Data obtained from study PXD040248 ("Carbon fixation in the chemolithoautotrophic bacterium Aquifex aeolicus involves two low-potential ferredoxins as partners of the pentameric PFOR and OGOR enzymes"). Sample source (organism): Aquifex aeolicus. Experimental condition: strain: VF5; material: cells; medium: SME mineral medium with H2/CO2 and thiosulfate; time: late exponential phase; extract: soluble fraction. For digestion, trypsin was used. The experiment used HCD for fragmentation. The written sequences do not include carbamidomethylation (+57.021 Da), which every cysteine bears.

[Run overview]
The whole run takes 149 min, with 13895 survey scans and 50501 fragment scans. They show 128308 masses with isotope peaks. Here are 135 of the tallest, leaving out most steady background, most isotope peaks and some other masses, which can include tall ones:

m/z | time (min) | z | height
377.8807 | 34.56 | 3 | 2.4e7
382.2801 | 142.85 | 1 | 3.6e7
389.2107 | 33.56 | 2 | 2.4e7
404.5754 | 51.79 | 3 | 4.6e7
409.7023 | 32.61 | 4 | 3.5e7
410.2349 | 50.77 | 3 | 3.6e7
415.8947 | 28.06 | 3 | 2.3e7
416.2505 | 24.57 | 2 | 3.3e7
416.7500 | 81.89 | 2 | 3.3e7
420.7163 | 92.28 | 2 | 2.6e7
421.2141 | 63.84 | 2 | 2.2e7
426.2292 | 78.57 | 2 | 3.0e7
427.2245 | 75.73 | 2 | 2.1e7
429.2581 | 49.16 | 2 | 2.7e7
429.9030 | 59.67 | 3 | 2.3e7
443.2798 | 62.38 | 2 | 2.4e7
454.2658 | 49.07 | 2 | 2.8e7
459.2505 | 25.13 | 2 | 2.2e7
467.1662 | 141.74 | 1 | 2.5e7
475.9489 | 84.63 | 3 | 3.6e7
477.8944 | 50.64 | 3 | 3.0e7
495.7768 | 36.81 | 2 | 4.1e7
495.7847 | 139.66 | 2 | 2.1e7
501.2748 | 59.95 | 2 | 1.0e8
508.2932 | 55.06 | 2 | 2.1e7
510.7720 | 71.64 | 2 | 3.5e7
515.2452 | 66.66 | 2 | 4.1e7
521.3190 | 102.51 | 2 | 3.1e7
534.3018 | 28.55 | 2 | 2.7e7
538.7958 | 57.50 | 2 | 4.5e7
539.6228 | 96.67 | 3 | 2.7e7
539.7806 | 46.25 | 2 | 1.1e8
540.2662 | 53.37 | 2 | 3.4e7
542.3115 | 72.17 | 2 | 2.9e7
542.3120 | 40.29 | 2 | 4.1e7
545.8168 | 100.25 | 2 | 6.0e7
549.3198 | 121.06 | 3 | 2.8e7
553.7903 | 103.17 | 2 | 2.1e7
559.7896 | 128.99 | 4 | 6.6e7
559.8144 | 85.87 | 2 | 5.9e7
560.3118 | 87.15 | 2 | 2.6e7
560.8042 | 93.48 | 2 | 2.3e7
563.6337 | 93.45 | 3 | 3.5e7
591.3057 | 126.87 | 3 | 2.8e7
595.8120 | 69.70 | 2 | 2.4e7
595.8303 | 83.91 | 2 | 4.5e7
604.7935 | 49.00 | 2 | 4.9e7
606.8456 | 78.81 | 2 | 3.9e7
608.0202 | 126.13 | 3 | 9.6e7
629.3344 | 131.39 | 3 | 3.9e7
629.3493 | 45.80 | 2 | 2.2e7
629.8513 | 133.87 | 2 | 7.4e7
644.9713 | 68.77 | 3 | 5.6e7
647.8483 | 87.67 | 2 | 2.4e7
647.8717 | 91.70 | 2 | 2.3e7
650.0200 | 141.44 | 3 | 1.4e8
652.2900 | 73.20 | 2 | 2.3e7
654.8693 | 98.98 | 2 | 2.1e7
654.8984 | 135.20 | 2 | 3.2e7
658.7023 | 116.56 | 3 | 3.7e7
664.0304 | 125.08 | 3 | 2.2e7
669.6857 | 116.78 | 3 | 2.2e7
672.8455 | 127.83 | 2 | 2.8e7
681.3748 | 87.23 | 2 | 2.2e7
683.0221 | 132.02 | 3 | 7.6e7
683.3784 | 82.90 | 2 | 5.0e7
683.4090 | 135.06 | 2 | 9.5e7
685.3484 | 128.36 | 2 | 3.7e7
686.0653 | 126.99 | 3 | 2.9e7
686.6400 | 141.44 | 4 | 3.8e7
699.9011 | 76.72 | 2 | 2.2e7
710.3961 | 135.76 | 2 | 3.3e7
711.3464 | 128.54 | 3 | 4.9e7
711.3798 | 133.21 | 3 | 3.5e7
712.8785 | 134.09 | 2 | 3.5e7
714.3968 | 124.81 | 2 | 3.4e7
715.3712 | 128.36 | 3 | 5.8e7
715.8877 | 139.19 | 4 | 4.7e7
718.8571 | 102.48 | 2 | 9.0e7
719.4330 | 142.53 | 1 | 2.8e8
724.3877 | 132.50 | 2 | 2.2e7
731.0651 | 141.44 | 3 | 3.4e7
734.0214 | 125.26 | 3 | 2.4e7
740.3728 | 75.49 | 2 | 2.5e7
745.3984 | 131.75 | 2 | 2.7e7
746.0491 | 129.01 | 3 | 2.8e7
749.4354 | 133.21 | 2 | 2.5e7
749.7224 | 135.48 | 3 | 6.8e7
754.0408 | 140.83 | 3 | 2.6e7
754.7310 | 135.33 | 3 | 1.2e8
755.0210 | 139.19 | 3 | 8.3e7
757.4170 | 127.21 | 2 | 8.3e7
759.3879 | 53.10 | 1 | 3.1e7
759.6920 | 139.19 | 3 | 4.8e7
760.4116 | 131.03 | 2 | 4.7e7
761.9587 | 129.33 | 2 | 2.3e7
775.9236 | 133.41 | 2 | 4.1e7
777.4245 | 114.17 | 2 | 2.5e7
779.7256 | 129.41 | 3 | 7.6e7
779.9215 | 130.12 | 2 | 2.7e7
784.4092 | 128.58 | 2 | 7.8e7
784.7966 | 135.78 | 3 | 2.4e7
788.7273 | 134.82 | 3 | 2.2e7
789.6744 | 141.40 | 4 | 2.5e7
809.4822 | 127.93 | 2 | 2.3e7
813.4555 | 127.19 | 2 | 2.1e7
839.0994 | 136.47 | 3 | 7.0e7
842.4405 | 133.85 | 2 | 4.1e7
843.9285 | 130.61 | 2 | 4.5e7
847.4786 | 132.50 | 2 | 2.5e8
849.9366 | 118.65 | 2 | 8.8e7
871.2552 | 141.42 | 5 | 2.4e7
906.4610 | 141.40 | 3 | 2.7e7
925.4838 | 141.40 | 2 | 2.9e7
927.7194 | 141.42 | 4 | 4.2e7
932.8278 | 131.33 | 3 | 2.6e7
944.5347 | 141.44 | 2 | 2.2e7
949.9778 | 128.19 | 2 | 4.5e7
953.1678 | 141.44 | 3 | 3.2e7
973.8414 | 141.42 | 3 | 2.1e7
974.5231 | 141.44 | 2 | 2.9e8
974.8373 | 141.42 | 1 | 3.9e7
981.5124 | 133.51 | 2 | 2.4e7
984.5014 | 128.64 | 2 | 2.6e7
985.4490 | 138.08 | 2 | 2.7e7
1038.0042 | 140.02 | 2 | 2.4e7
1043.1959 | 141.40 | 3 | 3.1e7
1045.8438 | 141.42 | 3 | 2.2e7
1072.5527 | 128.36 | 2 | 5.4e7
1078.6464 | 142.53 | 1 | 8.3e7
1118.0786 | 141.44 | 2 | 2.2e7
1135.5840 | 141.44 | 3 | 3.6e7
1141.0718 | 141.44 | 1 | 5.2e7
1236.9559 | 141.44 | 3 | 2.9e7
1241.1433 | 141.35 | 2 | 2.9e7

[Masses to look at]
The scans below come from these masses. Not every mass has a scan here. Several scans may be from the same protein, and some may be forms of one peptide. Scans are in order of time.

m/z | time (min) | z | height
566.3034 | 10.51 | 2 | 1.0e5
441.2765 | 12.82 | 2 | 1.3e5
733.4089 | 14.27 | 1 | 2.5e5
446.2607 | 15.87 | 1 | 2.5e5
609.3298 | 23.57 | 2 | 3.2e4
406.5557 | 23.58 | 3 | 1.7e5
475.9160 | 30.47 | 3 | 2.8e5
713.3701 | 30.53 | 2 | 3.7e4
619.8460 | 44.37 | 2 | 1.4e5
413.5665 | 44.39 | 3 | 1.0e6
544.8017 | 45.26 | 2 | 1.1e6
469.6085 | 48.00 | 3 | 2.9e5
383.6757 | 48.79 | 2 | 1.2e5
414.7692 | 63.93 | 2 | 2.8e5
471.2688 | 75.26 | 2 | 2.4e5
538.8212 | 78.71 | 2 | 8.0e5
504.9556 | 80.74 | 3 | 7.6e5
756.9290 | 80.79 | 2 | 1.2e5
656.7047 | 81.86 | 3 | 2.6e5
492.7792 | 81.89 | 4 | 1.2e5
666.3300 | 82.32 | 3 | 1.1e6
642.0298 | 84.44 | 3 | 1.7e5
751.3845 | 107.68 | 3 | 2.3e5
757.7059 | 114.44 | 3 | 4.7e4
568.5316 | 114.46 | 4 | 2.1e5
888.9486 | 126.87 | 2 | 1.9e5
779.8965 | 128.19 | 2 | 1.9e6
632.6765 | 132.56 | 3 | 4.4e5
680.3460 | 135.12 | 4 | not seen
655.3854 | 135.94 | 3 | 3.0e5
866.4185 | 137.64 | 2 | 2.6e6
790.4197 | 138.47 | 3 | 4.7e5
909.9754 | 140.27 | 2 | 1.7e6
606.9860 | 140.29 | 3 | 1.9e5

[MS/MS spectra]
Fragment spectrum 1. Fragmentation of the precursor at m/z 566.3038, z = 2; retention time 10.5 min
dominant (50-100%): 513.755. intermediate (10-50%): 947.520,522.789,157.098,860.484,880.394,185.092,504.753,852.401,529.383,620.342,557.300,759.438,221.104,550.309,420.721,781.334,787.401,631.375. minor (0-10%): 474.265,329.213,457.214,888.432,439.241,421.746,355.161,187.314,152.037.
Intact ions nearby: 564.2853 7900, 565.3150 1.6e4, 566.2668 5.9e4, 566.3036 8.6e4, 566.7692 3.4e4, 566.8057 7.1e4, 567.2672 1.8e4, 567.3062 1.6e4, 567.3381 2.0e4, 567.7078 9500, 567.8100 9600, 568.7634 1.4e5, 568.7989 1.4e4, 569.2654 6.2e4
Ion assignments:
631.38	y5
759.44	y6
860.48	y7
947.52	y8
474.27	y8^2
522.79	y9^2
185.09	b2
421.75	y7-18^2
355.16	b4-18
157.10	a2
557.30	parent-18^2
Hits:
1. SPSTQENLKK: 99%

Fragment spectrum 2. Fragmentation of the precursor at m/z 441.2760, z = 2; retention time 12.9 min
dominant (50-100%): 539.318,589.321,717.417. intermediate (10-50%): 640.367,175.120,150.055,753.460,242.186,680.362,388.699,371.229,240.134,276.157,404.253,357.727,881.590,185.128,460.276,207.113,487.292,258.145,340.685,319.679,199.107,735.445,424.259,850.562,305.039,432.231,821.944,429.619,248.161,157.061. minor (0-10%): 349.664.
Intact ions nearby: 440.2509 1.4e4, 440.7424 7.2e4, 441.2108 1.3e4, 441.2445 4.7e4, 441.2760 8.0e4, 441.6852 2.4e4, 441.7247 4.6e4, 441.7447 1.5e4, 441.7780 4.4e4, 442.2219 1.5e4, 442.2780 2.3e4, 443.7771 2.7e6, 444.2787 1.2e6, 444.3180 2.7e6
Ion assignments:
248.16	y2
539.32	y5
640.37	y6
753.46	y7
242.19	b2
735.45	b7
424.26	y4-18
717.42	b7-18
Hits:
1. KLTPPPTK: 99%

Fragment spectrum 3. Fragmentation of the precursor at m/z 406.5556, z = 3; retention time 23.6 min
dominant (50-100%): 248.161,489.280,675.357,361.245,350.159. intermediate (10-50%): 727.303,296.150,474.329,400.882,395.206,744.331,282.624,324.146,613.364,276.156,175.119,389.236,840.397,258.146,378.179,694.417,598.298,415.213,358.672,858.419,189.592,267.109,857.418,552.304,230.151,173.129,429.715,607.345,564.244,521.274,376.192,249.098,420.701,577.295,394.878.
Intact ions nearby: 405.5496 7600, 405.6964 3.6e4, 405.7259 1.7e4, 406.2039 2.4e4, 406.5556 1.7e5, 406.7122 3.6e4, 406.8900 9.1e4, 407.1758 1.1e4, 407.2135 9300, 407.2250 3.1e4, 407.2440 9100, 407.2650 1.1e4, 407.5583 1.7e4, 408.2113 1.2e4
Ion assignments:
248.16	y2
361.25	y3
474.33	y4
694.42	y6
258.15	b2
395.21	b3
744.33	b6
857.42	b7
378.18	b3-17
189.59	b3-17^2
564.24	b5-17
282.62	b5-17^2
727.30	b6-17
840.40	b7-17
420.70	b7-17^2
230.15	a2
400.88	parent-17^3
249.10	EH-18 internal
267.11	EH internal
858.42	b7 13C
Hits:
1. KEHEGYLITK: 99%

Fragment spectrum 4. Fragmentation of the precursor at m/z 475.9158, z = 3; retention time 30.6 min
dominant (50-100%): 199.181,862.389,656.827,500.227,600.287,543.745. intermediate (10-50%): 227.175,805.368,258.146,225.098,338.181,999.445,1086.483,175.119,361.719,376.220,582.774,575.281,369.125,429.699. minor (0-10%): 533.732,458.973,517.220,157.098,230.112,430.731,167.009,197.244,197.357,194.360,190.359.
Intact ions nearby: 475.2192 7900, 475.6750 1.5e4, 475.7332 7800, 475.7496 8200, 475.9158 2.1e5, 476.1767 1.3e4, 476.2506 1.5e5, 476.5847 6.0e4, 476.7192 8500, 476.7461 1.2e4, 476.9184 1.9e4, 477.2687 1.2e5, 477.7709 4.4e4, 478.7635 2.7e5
Ion assignments:
376.22	y3
805.37	y8
862.39	y9
999.45	y10
500.23	y10^2
1086.48	y11
543.75	y11^2
600.29	y12^2
656.83	y13^2
227.18	b2
258.15	y2-17
199.18	a2
225.10	SH internal
230.11	TQ internal
338.18	LSH internal
Hits:
1. ILLSHGGGGEETQK: 99%

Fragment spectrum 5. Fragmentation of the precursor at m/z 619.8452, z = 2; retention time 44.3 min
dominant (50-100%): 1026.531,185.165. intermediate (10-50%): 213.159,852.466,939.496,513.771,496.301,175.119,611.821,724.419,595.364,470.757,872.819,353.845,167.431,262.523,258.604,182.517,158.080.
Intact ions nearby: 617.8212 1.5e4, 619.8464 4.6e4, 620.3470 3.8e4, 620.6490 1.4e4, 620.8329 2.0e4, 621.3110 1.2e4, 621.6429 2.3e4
Ion assignments:
175.12	y1
496.30	y4
595.36	y5
724.42	y6
852.47	y8
939.50	y9
1026.53	y10
513.77	y10^2
213.16	b2
185.17	a2
Hits:
1. VLSSGAEVHAIR: 99%

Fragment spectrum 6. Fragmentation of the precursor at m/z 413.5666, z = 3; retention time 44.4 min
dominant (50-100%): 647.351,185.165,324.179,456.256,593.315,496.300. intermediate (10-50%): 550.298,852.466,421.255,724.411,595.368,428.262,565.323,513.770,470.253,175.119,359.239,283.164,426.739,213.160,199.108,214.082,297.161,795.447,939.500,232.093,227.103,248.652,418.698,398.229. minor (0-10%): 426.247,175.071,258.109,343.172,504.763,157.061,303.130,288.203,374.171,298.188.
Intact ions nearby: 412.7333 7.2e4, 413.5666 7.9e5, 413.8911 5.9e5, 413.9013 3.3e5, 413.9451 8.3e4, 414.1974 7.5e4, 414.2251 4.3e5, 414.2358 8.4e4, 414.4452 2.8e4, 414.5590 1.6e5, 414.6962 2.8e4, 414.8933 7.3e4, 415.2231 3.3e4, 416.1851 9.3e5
Same neutral mass as scan 5, at another charge and at about the same time. Shared peaks include that scan's b2, y1, y4, y5, y6, y8, y9 and y10^2.
Ion assignments:
175.12	y1
288.20	y2
359.24	y3
496.30	y4
248.65	y4^2
595.37	y5
298.19	y5^2
724.41	y6
795.45	y7
398.23	y7^2
852.47	y8
426.74	y8^2
939.50	y9
470.25	y9^2
513.77	y10^2
213.16	b2
504.76	y10-18^2
185.17	a2
157.06	SS-18 internal
175.07	SS internal
214.08	SSG-18 internal
232.09	SSG internal
258.11	GAE internal
303.13	SSGA internal
Hits:
1. VLSSGAEVHAIR: 99%
Another precursor seems to contribute: REGLHPEFVR [z=3] - b3 343.17, y3 421.26, b4 456.26, y4 550.30, b5 593.32, y5 647.35

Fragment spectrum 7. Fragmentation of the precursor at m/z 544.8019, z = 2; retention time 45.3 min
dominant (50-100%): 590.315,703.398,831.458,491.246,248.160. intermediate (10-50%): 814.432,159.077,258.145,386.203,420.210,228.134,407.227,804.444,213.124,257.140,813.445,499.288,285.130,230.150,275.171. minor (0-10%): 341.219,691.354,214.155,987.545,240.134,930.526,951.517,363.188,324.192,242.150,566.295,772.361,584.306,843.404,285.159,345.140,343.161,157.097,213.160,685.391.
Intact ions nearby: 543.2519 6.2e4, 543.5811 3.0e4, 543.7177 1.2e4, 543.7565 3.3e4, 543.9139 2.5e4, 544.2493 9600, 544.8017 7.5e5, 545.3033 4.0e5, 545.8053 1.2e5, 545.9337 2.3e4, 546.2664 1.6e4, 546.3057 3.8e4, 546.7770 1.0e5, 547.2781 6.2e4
Ion assignments:
248.16	y2
363.19	y3
420.21	y4
491.25	y5
590.32	y6
703.40	y7
831.46	y8
930.53	y9
987.55	y10
159.08	b2
258.15	b3
386.20	b4
499.29	b5
685.39	y7-18
813.45	y8-18
814.43	y8-17
407.23	y8-18^2
240.13	b3-18
230.15	a3
157.10	GV internal
213.16	IV internal
214.16	QI-28 internal
228.13	VQ internal
242.15	QI internal
341.22	VQI internal
343.16	VAGD internal
345.14	AGDT internal
Hits:
1. TGVQIVAGDTK: 99%
Another precursor seems to contribute: HFITGSEAVK [z=2] - b7 772.36, y8 804.44, b8 843.40, y9 951.52

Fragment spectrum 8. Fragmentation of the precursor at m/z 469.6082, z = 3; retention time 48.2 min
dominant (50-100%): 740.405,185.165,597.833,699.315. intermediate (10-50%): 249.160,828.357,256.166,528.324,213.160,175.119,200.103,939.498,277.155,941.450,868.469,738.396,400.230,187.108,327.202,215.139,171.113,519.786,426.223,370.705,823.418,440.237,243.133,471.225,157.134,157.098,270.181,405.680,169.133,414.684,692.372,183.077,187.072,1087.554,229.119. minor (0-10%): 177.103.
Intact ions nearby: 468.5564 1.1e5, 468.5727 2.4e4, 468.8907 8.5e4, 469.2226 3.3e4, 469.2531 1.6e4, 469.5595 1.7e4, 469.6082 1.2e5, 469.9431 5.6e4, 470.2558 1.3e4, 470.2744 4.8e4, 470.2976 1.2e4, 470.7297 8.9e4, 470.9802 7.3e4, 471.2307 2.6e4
Ion assignments:
175.12	y1
400.23	y4
528.32	y5
740.41	y7
370.71	y7^2
868.47	y8
939.50	y9
519.79	y10^2
597.83	y12^2
213.16	b2
270.18	b3
426.22	y8-17^2
185.17	a2
157.10	GV internal
171.11	IG internal
200.10	AQ internal
256.17	GVV internal
327.20	GVVA internal
Hits:
1. VIGVVAQPDKPAGR: 99%

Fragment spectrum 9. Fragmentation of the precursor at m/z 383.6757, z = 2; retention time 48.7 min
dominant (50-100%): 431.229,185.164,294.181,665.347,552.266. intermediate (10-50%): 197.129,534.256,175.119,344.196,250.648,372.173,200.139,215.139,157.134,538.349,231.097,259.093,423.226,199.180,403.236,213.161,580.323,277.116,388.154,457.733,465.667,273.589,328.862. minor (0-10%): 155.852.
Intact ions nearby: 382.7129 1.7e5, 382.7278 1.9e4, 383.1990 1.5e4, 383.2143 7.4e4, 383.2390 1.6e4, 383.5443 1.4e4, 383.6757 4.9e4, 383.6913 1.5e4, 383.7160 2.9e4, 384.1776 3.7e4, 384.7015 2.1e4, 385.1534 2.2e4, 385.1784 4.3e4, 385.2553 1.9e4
Ion assignments: -
Hits: no reliable match

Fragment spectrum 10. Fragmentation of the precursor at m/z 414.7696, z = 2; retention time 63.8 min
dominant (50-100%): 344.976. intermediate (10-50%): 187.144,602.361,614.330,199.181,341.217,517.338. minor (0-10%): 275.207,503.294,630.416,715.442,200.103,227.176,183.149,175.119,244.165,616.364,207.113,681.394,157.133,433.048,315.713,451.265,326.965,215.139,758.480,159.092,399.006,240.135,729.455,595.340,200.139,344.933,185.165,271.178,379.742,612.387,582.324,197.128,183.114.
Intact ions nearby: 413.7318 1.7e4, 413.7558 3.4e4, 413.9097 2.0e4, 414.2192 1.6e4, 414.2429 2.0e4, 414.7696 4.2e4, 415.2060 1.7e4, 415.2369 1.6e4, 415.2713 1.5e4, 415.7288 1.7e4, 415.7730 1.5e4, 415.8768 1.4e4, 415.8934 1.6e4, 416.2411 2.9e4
Ion assignments:
175.12	y1
503.29	y4
602.36	y5
715.44	y6
227.18	b2
271.18	y2-17
199.18	a2
Hits:
1. LLVNTLR: 80%

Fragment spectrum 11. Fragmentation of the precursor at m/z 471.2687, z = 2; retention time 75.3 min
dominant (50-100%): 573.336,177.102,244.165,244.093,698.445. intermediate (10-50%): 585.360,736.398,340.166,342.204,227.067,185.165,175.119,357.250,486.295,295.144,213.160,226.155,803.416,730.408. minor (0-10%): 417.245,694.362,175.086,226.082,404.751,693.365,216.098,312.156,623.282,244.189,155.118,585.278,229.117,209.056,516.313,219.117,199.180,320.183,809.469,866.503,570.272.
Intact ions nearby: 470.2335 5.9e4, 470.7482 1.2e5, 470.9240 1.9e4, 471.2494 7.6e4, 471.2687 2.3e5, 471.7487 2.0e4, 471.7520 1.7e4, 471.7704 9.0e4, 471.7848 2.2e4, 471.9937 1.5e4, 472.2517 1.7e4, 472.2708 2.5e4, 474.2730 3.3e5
Ion assignments:
244.17	y2
357.25	y3
486.30	y4
585.36	y5
698.45	y6
244.09	b2
226.16	y2-18
809.47	y7-17
404.75	y7-18^2
226.08	b2-18
227.07	b2-17
216.10	a2
185.17	IV-28 internal
213.16	IV internal
229.12	VE internal
342.20	IVE internal
Hits:
1. DQIVELPK: 99%

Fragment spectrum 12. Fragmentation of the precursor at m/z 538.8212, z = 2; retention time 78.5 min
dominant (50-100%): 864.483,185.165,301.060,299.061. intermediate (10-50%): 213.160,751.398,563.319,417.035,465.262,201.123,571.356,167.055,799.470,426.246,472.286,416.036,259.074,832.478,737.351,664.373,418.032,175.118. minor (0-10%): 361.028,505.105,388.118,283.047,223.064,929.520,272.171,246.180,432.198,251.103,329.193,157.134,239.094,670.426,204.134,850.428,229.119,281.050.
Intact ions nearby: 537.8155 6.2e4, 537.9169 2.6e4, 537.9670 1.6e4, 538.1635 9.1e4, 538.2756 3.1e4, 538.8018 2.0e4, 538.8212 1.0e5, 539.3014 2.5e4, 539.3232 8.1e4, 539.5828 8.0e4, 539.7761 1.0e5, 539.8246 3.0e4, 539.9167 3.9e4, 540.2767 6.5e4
Ion assignments:
246.18	y2
563.32	y5
664.37	y6
751.40	y7
864.48	y8
213.16	b2
185.17	a2
Hits:
1. VILSTPYGVK: 99%

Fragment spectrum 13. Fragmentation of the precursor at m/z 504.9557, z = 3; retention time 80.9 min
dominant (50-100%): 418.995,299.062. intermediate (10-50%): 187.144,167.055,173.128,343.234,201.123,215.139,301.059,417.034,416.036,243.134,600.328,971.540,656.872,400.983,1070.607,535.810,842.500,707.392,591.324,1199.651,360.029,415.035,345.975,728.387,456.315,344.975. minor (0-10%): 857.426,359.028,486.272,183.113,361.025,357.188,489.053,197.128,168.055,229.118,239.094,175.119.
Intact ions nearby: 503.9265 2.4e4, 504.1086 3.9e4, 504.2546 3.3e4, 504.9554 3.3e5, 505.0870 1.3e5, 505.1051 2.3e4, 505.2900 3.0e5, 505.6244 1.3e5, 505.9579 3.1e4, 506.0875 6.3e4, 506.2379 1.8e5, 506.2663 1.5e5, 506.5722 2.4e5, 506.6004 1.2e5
Ion assignments:
343.23	y3
456.32	y4
842.50	y7
971.54	y8
486.27	y8^2
1070.61	y9
535.81	y9^2
1199.65	y10
600.33	y10^2
656.87	y11^2
707.39	y12^2
201.12	b2
591.32	y10-18^2
183.11	b2-18
173.13	a2
Hits:
1. VTIEVEEEKIPVK: 99%

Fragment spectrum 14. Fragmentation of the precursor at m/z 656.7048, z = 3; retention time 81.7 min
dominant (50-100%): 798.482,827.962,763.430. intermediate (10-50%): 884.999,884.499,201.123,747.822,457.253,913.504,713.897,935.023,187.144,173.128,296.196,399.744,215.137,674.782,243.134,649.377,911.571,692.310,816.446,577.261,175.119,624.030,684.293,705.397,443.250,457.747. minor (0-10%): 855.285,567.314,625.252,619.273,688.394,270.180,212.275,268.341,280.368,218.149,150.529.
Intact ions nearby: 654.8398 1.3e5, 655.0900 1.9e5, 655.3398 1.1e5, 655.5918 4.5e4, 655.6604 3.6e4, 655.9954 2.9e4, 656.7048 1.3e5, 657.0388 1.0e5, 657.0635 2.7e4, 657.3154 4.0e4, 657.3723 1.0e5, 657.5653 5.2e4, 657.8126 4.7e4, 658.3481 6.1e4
Against scan 13, this peptide measures about 455.25 Da heavier. The peaks in common include scan 13's b2. Moved by the same mass, divided by the ion's charge: scan 13's y3 to 798.48 (y7 here), y4 to 911.57 (y8 here), y8^2 to 713.90 (y12^2 here), y9^2 to 763.43 (y13^2 here), y10^2 to 827.96 (y14^2 here).
Ion assignments:
175.12	y1
798.48	y7
399.74	y7^2
911.57	y8
649.38	y11^2
713.90	y12^2
763.43	y13^2
827.96	y14^2
884.50	y15^2
935.02	y16^2
201.12	b2
443.25	b4
296.20	b3-18
173.13	a2
187.14	TI-28 internal
215.14	TI internal
243.13	IE internal
885.00	y15^2 13C
Hits:
1. VTIEVEEEKIPVKEAVR: 99%

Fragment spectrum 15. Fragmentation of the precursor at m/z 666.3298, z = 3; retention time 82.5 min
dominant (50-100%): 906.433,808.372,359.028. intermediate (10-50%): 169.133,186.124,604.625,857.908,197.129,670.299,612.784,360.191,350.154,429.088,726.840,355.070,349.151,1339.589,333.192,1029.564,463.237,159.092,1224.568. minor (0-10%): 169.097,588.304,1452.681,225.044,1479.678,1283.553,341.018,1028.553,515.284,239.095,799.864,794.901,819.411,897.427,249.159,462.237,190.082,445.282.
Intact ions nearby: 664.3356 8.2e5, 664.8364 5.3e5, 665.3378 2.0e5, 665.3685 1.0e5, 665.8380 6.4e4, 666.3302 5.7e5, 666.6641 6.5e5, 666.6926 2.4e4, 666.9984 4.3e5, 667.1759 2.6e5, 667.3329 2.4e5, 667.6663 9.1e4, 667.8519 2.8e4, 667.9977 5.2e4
Ion assignments: -
Hits: not identified

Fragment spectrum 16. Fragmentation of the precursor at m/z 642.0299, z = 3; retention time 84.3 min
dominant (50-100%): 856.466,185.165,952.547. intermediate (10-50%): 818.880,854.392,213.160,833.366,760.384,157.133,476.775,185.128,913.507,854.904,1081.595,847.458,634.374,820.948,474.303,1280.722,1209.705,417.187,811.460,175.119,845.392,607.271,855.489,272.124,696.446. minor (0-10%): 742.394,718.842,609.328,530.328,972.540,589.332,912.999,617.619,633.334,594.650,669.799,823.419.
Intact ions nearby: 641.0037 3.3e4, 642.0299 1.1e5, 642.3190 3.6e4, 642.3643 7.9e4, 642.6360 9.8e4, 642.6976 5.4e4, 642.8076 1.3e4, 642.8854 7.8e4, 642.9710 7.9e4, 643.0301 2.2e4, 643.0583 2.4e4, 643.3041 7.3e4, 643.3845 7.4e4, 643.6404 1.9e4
Ion assignments:
175.12	y1
530.33	y4
855.49	y7
952.55	y8
476.78	y8^2
1081.60	y9
1209.71	y10
1280.72	y11
820.95	y15^2
856.47	y16^2
913.00	y17^2
213.16	b2
972.54	b10
847.46	y16-18^2
185.17	a2
157.13	IA-28 internal
185.13	IA internal
913.51	y17^2 13C
Hits:
1. VIAGTTTAKEPPEVEIIR: 99%

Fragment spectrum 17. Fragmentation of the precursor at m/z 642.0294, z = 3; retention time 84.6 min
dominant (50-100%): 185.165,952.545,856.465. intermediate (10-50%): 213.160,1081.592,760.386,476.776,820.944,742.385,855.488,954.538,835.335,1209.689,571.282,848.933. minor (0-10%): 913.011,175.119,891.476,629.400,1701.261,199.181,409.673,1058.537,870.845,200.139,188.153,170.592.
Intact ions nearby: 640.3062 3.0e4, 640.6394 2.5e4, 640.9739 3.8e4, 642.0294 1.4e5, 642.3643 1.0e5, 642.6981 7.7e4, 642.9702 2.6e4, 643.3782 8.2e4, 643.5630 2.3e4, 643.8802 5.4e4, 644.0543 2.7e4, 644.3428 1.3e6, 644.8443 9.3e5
Same precursor as scan 16 and at about the same time. The peaks in common include scan 16's y7, y8, y8^2, y9, y10, y15^2, y16^2 and y17^2.
Ion assignments:
175.12	y1
629.40	y5
855.49	y7
952.55	y8
476.78	y8^2
1081.59	y9
1209.69	y10
820.94	y15^2
856.47	y16^2
913.01	y17^2
213.16	b2
954.54	b10-18
185.17	a2
200.14	AK internal
Hits:
1. VIAGTTTAKEPPEVEIIR: 99%

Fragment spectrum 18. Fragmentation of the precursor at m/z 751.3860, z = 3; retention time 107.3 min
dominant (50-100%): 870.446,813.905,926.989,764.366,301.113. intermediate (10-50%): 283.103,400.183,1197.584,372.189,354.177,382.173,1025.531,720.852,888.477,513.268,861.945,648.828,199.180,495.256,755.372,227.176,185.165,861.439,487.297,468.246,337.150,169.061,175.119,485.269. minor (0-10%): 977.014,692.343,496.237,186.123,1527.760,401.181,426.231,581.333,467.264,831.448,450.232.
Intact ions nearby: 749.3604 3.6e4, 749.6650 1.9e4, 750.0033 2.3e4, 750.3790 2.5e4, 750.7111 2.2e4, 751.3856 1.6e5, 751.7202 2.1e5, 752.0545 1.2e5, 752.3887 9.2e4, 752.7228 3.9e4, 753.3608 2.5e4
Ion assignments:
175.12	y1
487.30	y4
831.45	y7
888.48	y8
1025.53	y9
1197.58	y11
648.83	y12^2
692.34	y13^2
720.85	y14^2
764.37	y15^2
813.91	y16^2
870.45	y17^2
926.99	y18^2
301.11	b3
400.18	b4
513.27	b5
755.37	y15-18^2
861.44	y17-18^2
861.95	y17-17^2
169.06	b2-18
283.10	b3-18
382.17	b4-18
495.26	b5-18
496.24	b5-17
372.19	a4
485.27	a5
199.18	II-28 internal
227.18	II internal
Hits:
1. EGNVIIVSGSVGDHGACILAQR: 99%

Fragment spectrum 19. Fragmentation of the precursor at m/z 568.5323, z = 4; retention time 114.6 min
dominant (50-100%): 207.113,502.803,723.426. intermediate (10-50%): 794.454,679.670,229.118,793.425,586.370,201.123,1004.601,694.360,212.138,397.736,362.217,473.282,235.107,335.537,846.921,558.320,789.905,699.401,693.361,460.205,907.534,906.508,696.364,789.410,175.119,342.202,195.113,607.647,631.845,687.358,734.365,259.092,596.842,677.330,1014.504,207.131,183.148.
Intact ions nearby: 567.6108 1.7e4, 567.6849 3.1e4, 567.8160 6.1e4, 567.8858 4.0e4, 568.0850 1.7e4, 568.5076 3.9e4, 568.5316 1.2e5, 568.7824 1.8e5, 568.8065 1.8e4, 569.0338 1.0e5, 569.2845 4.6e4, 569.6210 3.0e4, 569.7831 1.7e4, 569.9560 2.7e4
Ion assignments:
175.12	y1
473.28	y4
586.37	y5
723.43	y6
362.22	y6^2
794.45	y7
397.74	y7^2
1004.60	y9
502.80	y9^2
335.54	y9^3
631.85	y11^2
696.36	y12^2
789.41	y13^2
846.92	y14^2
607.65	y15^3
679.67	y17^3
235.11	b2
558.32	y10-18^2
687.36	y12-18^2
207.11	a2
259.09	EE internal
460.21	TDKD internal
789.91	y13^2 13C
Hits:
1. AYTDKDWEEEPLAHINLAR: 99%

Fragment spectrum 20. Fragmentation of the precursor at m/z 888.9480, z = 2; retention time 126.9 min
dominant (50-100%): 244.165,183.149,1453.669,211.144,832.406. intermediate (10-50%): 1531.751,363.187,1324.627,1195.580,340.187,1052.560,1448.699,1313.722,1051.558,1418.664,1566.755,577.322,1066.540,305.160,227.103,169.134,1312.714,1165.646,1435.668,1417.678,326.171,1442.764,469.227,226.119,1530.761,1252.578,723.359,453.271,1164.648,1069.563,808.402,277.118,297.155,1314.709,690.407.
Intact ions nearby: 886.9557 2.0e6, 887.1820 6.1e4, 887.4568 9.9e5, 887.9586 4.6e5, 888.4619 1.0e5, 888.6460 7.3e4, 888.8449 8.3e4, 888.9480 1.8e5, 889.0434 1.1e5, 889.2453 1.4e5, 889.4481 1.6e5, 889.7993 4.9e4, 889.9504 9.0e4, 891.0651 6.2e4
Ion assignments:
363.19	y3
577.32	y5
690.41	y6
1066.54	y9
1195.58	y10
1324.63	y11
1453.67	y12
1566.76	y13
832.41	y14^2
211.14	b2
453.27	b4
1435.67	y12-18
183.15	a2
340.19	PIE internal
469.23	PIEE internal
Hits:
1. IPIEEEDNFLTLSEK: 99%

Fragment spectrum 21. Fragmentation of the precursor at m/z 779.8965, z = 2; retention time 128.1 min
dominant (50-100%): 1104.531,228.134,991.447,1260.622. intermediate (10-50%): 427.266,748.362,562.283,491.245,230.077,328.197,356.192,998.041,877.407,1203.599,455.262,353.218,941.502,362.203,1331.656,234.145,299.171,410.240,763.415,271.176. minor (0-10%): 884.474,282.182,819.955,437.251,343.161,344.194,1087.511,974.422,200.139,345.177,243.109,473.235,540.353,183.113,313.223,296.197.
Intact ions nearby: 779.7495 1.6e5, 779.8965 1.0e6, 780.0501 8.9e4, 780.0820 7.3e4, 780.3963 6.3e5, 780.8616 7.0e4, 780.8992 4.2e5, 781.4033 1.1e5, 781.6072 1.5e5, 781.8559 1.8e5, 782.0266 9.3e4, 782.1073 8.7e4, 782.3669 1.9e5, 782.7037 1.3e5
Ion assignments:
234.15	y2
362.20	y3
491.25	y4
562.28	y5
748.36	y6
877.41	y7
991.45	y8
1104.53	y9
1203.60	y10
1260.62	y11
1331.66	y12
228.13	b3
299.17	b4
356.19	b5
455.26	b6
344.19	y3-18
345.18	y3-17
473.24	y4-18
974.42	y8-17
1087.51	y9-17
437.25	b6-18
200.14	a3
271.18	a4
328.20	a5
427.27	a6
Hits:
1. GGLAGVLNEWAEQSK: 99%

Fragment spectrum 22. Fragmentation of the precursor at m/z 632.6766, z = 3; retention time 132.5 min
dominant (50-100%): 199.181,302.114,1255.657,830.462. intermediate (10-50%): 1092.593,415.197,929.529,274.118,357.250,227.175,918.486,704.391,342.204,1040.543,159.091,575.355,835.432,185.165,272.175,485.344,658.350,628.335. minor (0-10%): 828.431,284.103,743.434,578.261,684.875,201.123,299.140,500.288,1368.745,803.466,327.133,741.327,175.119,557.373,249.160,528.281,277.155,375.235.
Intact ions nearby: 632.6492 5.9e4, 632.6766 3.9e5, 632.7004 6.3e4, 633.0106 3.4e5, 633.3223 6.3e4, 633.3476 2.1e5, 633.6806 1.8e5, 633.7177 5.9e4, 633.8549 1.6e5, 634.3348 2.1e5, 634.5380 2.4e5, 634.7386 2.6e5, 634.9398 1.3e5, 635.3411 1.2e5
Ion assignments:
357.25	y3
485.34	y4
743.43	y6
830.46	y7
929.53	y8
1092.59	y9
1255.66	y10
628.34	y10^2
1368.75	y11
684.88	y11^2
835.43	y13^2
227.18	b2
342.20	b3
528.28	b4
199.18	a2
500.29	a4
249.16	IY-28 internal
274.12	DW-28 internal
277.16	IY internal
299.14	YY-28 internal
302.11	DW internal
327.13	YY internal
415.20	IDW internal
578.26	DWIY internal
159.09	imm(W)
Hits:
1. LIDWIYYVSEEKPLK: 99%

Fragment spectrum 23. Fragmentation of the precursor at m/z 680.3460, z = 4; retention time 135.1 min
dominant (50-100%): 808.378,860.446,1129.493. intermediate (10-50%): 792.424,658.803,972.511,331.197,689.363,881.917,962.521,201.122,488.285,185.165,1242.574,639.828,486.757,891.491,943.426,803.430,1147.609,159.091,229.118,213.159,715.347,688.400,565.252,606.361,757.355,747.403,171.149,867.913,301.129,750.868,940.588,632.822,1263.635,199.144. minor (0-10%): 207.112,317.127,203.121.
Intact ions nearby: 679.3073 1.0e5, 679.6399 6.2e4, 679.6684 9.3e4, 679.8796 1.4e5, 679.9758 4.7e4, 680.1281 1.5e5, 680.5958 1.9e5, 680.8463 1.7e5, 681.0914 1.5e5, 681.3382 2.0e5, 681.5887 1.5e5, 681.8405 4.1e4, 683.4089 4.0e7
Ion assignments:
331.20	y3
606.36	y5
792.42	y7
891.49	y8
962.52	y9
1147.61	y11
639.83	y12^2
689.36	y13^2
213.16	b2
757.36	b6
943.43	b7
1129.49	b9
565.25	b9^2
1242.57	b10
972.51	y18-18^2
185.17	a2
171.15	VV-28 internal
199.14	VV internal
201.12	DI-28 internal
229.12	DI internal
301.13	HY internal
317.13	MNA internal
159.09	imm(W)
Hits:
1. VLEHYDWADIVVMNAAVADFKPSK: 99%

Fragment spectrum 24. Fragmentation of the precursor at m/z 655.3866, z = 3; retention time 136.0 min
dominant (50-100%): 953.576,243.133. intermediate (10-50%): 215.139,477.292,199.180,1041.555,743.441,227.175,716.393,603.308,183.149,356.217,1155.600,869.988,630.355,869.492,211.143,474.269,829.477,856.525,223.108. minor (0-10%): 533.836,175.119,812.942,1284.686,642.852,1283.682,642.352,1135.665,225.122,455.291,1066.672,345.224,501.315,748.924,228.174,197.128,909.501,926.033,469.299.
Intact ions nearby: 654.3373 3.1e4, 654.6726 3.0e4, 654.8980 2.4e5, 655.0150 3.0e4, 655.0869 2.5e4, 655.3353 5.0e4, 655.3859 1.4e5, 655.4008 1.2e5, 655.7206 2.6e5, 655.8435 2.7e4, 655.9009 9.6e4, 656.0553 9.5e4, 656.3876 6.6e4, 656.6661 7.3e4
Ion assignments:
175.12	y1
345.22	y3
474.27	y4
603.31	y5
716.39	y6
829.48	y7
1041.56	y9
1155.60	y10
1283.68	y11
642.35	y11^2
812.94	y14^2
869.49	y15^2
926.03	y16^2
227.18	b2
469.30	b4
1135.67	b10
199.18	a2
642.85	y11^2 13C
869.99	y15^2 13C
1284.69	y11 13C
Hits:
1. ILLELVKNPDILEELGR: 99%
Another precursor seems to contribute: ELLPILEQVVR [z=2] - b2 243.13, b3 356.22, y4 501.32, y5 630.36, y6 743.44, y7 856.53, y8 953.58

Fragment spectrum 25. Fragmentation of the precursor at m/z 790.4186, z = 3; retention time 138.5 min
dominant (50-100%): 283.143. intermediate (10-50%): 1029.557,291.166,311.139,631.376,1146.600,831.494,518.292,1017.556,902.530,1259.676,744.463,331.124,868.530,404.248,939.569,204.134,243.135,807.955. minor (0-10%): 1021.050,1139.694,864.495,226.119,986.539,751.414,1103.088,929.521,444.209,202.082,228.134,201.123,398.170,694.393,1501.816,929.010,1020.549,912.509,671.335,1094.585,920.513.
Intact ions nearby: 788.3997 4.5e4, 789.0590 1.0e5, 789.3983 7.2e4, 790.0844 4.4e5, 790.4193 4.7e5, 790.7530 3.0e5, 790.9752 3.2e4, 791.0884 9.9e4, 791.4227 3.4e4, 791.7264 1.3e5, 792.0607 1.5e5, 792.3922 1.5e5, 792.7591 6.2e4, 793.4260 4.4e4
Ion assignments:
204.13	y2
291.17	y3
404.25	y4
518.29	y5
631.38	y6
744.46	y7
831.49	y8
902.53	y9
1017.56	y10
1146.60	y11
1259.68	y12
694.39	y13^2
1501.82	y14
751.41	y14^2
807.96	y15^2
864.50	y16^2
929.01	y17^2
1029.56	y19^2
1103.09	y20^2
311.14	b2
398.17	b3
920.51	y17-17^2
1020.55	y19-18^2
1021.05	y19-17^2
1094.59	y20-17^2
283.14	a2
201.12	SL internal
202.08	SN internal
228.13	LN internal
243.14	EI internal
331.12	SNE internal
444.21	SNEI internal
Hits:
1. YFSNEILNKLEDASLLNLSGK via the M+1 peak: 99%

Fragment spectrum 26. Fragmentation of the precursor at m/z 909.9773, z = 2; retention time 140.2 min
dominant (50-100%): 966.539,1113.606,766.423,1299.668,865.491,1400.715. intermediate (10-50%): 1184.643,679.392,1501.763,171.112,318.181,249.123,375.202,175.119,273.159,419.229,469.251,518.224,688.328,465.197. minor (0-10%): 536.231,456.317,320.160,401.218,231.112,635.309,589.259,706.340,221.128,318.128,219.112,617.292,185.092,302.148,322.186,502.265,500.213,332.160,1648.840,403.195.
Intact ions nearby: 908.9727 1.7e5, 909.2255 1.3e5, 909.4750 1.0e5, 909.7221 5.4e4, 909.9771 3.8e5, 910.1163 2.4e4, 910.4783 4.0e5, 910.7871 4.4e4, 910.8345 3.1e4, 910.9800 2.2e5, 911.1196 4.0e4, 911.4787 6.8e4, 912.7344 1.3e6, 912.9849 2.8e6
Ion assignments:
175.12	y1
322.19	y2
469.25	y3
679.39	y5
766.42	y6
865.49	y7
966.54	y8
1113.61	y9
1184.64	y10
1299.67	y11
1400.72	y12
1501.76	y13
1648.84	y14
171.11	b2
318.18	b3
419.23	b4
706.34	b7
401.22	b4-18
502.27	b5-18
617.29	b6-18
688.33	b7-18
185.09	SP internal
219.11	AF internal
221.13	FT-28 internal
231.11	FT-18 internal
249.12	FT internal
302.15	AFT-18 internal
318.13	TTD internal
320.16	AFT internal
465.20	FTTD internal
Hits:
1. VAFTTDAFTVSPIFFR: 99%

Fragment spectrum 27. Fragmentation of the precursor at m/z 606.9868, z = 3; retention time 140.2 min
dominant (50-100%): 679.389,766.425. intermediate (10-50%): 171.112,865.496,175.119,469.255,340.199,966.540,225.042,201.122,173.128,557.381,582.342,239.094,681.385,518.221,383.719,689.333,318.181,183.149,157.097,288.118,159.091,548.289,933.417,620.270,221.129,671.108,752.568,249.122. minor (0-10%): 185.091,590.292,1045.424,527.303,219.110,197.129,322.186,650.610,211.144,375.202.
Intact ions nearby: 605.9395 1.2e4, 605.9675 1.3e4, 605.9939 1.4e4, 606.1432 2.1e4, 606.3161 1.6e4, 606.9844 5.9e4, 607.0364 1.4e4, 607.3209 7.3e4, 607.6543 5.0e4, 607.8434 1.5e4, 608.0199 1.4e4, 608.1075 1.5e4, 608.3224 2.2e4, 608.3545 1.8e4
The same neutral mass as scan 26, at another charge and at about the same time. The peaks in common include that scan's b3, y1, y2, y3, y5, y6, y7 and y8.
Ion assignments:
175.12	y1
322.19	y2
469.26	y3
582.34	y4
679.39	y5
340.20	y5^2
766.43	y6
383.72	y6^2
865.50	y7
966.54	y8
171.11	b2
318.18	b3
375.20	y6-17^2
157.10	SP-28 internal
173.13	TV-28 internal
183.15	PI-28 internal
185.09	SP internal
201.12	TV internal
211.14	PI internal
219.11	AF internal
221.13	FT-28 internal
249.12	FT internal
288.12	TDA internal
Hits:
1. VAFTTDAFTVSPIFFR: 99%

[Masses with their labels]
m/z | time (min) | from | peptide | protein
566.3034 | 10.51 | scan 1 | SPSTQENLKK | dfp
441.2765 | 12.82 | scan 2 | KLTPPPTK | fmt
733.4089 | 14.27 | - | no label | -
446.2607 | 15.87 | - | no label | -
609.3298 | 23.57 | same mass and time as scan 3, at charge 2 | KEHEGYLITK | dfp
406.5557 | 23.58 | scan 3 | KEHEGYLITK | dfp
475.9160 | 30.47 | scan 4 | ILLSHGGGGEETQK | hypE
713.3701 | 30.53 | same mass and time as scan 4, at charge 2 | ILLSHGGGGEETQK | hypE
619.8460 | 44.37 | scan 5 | VLSSGAEVHAIR | hypE
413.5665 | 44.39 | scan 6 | VLSSGAEVHAIR | hypE
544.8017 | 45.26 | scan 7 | TGVQIVAGDTK | hypE
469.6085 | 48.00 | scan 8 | VIGVVAQPDKPAGR | fmt
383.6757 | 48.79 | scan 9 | no label | -
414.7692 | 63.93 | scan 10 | LLVNTLR (uncertain) | fmt, if the peptide is right
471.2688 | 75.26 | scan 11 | DQIVELPK | dfp
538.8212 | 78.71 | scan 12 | VILSTPYGVK | hypE
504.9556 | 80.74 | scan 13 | VTIEVEEEKIPVK | hypE
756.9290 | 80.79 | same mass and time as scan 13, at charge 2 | VTIEVEEEKIPVK | hypE
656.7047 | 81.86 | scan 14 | VTIEVEEEKIPVKEAVR | hypE
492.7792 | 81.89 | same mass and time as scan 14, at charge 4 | VTIEVEEEKIPVKEAVR | hypE
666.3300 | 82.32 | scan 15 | no label | -
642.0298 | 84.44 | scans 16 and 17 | VIAGTTTAKEPPEVEIIR | dfp
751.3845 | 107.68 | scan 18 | EGNVIIVSGSVGDHGACILAQR | hypE
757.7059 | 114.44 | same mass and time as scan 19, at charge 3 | AYTDKDWEEEPLAHINLAR | dfp
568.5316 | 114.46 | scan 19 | AYTDKDWEEEPLAHINLAR | dfp
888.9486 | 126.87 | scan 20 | IPIEEEDNFLTLSEK | fmt
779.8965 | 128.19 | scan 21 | GGLAGVLNEWAEQSK | hypE
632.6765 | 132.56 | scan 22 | LIDWIYYVSEEKPLK | dfp
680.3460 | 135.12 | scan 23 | VLEHYDWADIVVMNAAVADFKPSK | dfp
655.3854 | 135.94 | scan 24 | ILLELVKNPDILEELGR | dfp
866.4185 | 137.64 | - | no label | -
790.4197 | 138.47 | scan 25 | YFSNEILNKLEDASLLNLSGK via the M+1 peak | hypE
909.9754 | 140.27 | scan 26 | VAFTTDAFTVSPIFFR | hypE
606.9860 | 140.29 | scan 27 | VAFTTDAFTVSPIFFR | hypE

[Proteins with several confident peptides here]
- Scans 1, 3, 11, 16, 17, 19, 22, 23 and 24: 8 peptides of Coenzyme A biosynthesis bifunctional protein CoaBC (dfp, O66997). These scans cover residues 55-73, 124-133, 165-179, 225-242, 253-276, 288-304 and 348-365 of its 388 residues.
- Scans 2, 8 and 20: 3 peptides of Methionyl-tRNA formyltransferase (fmt, O67890). These scans cover residues 26-39, 42-49 and 151-165 of its 303 residues. Scan 10 may belong here too.
- Scans 4, 5, 6, 7, 12, 13, 14, 18, 21, 25, 26 and 27: 10 peptides of Hydrogenase expression/formation protein (hypE, O67132). These scans cover residues 4-17, 26-62, 117-127, 159-180, 203-214, 219-250 and 308-317 of its 332 residues.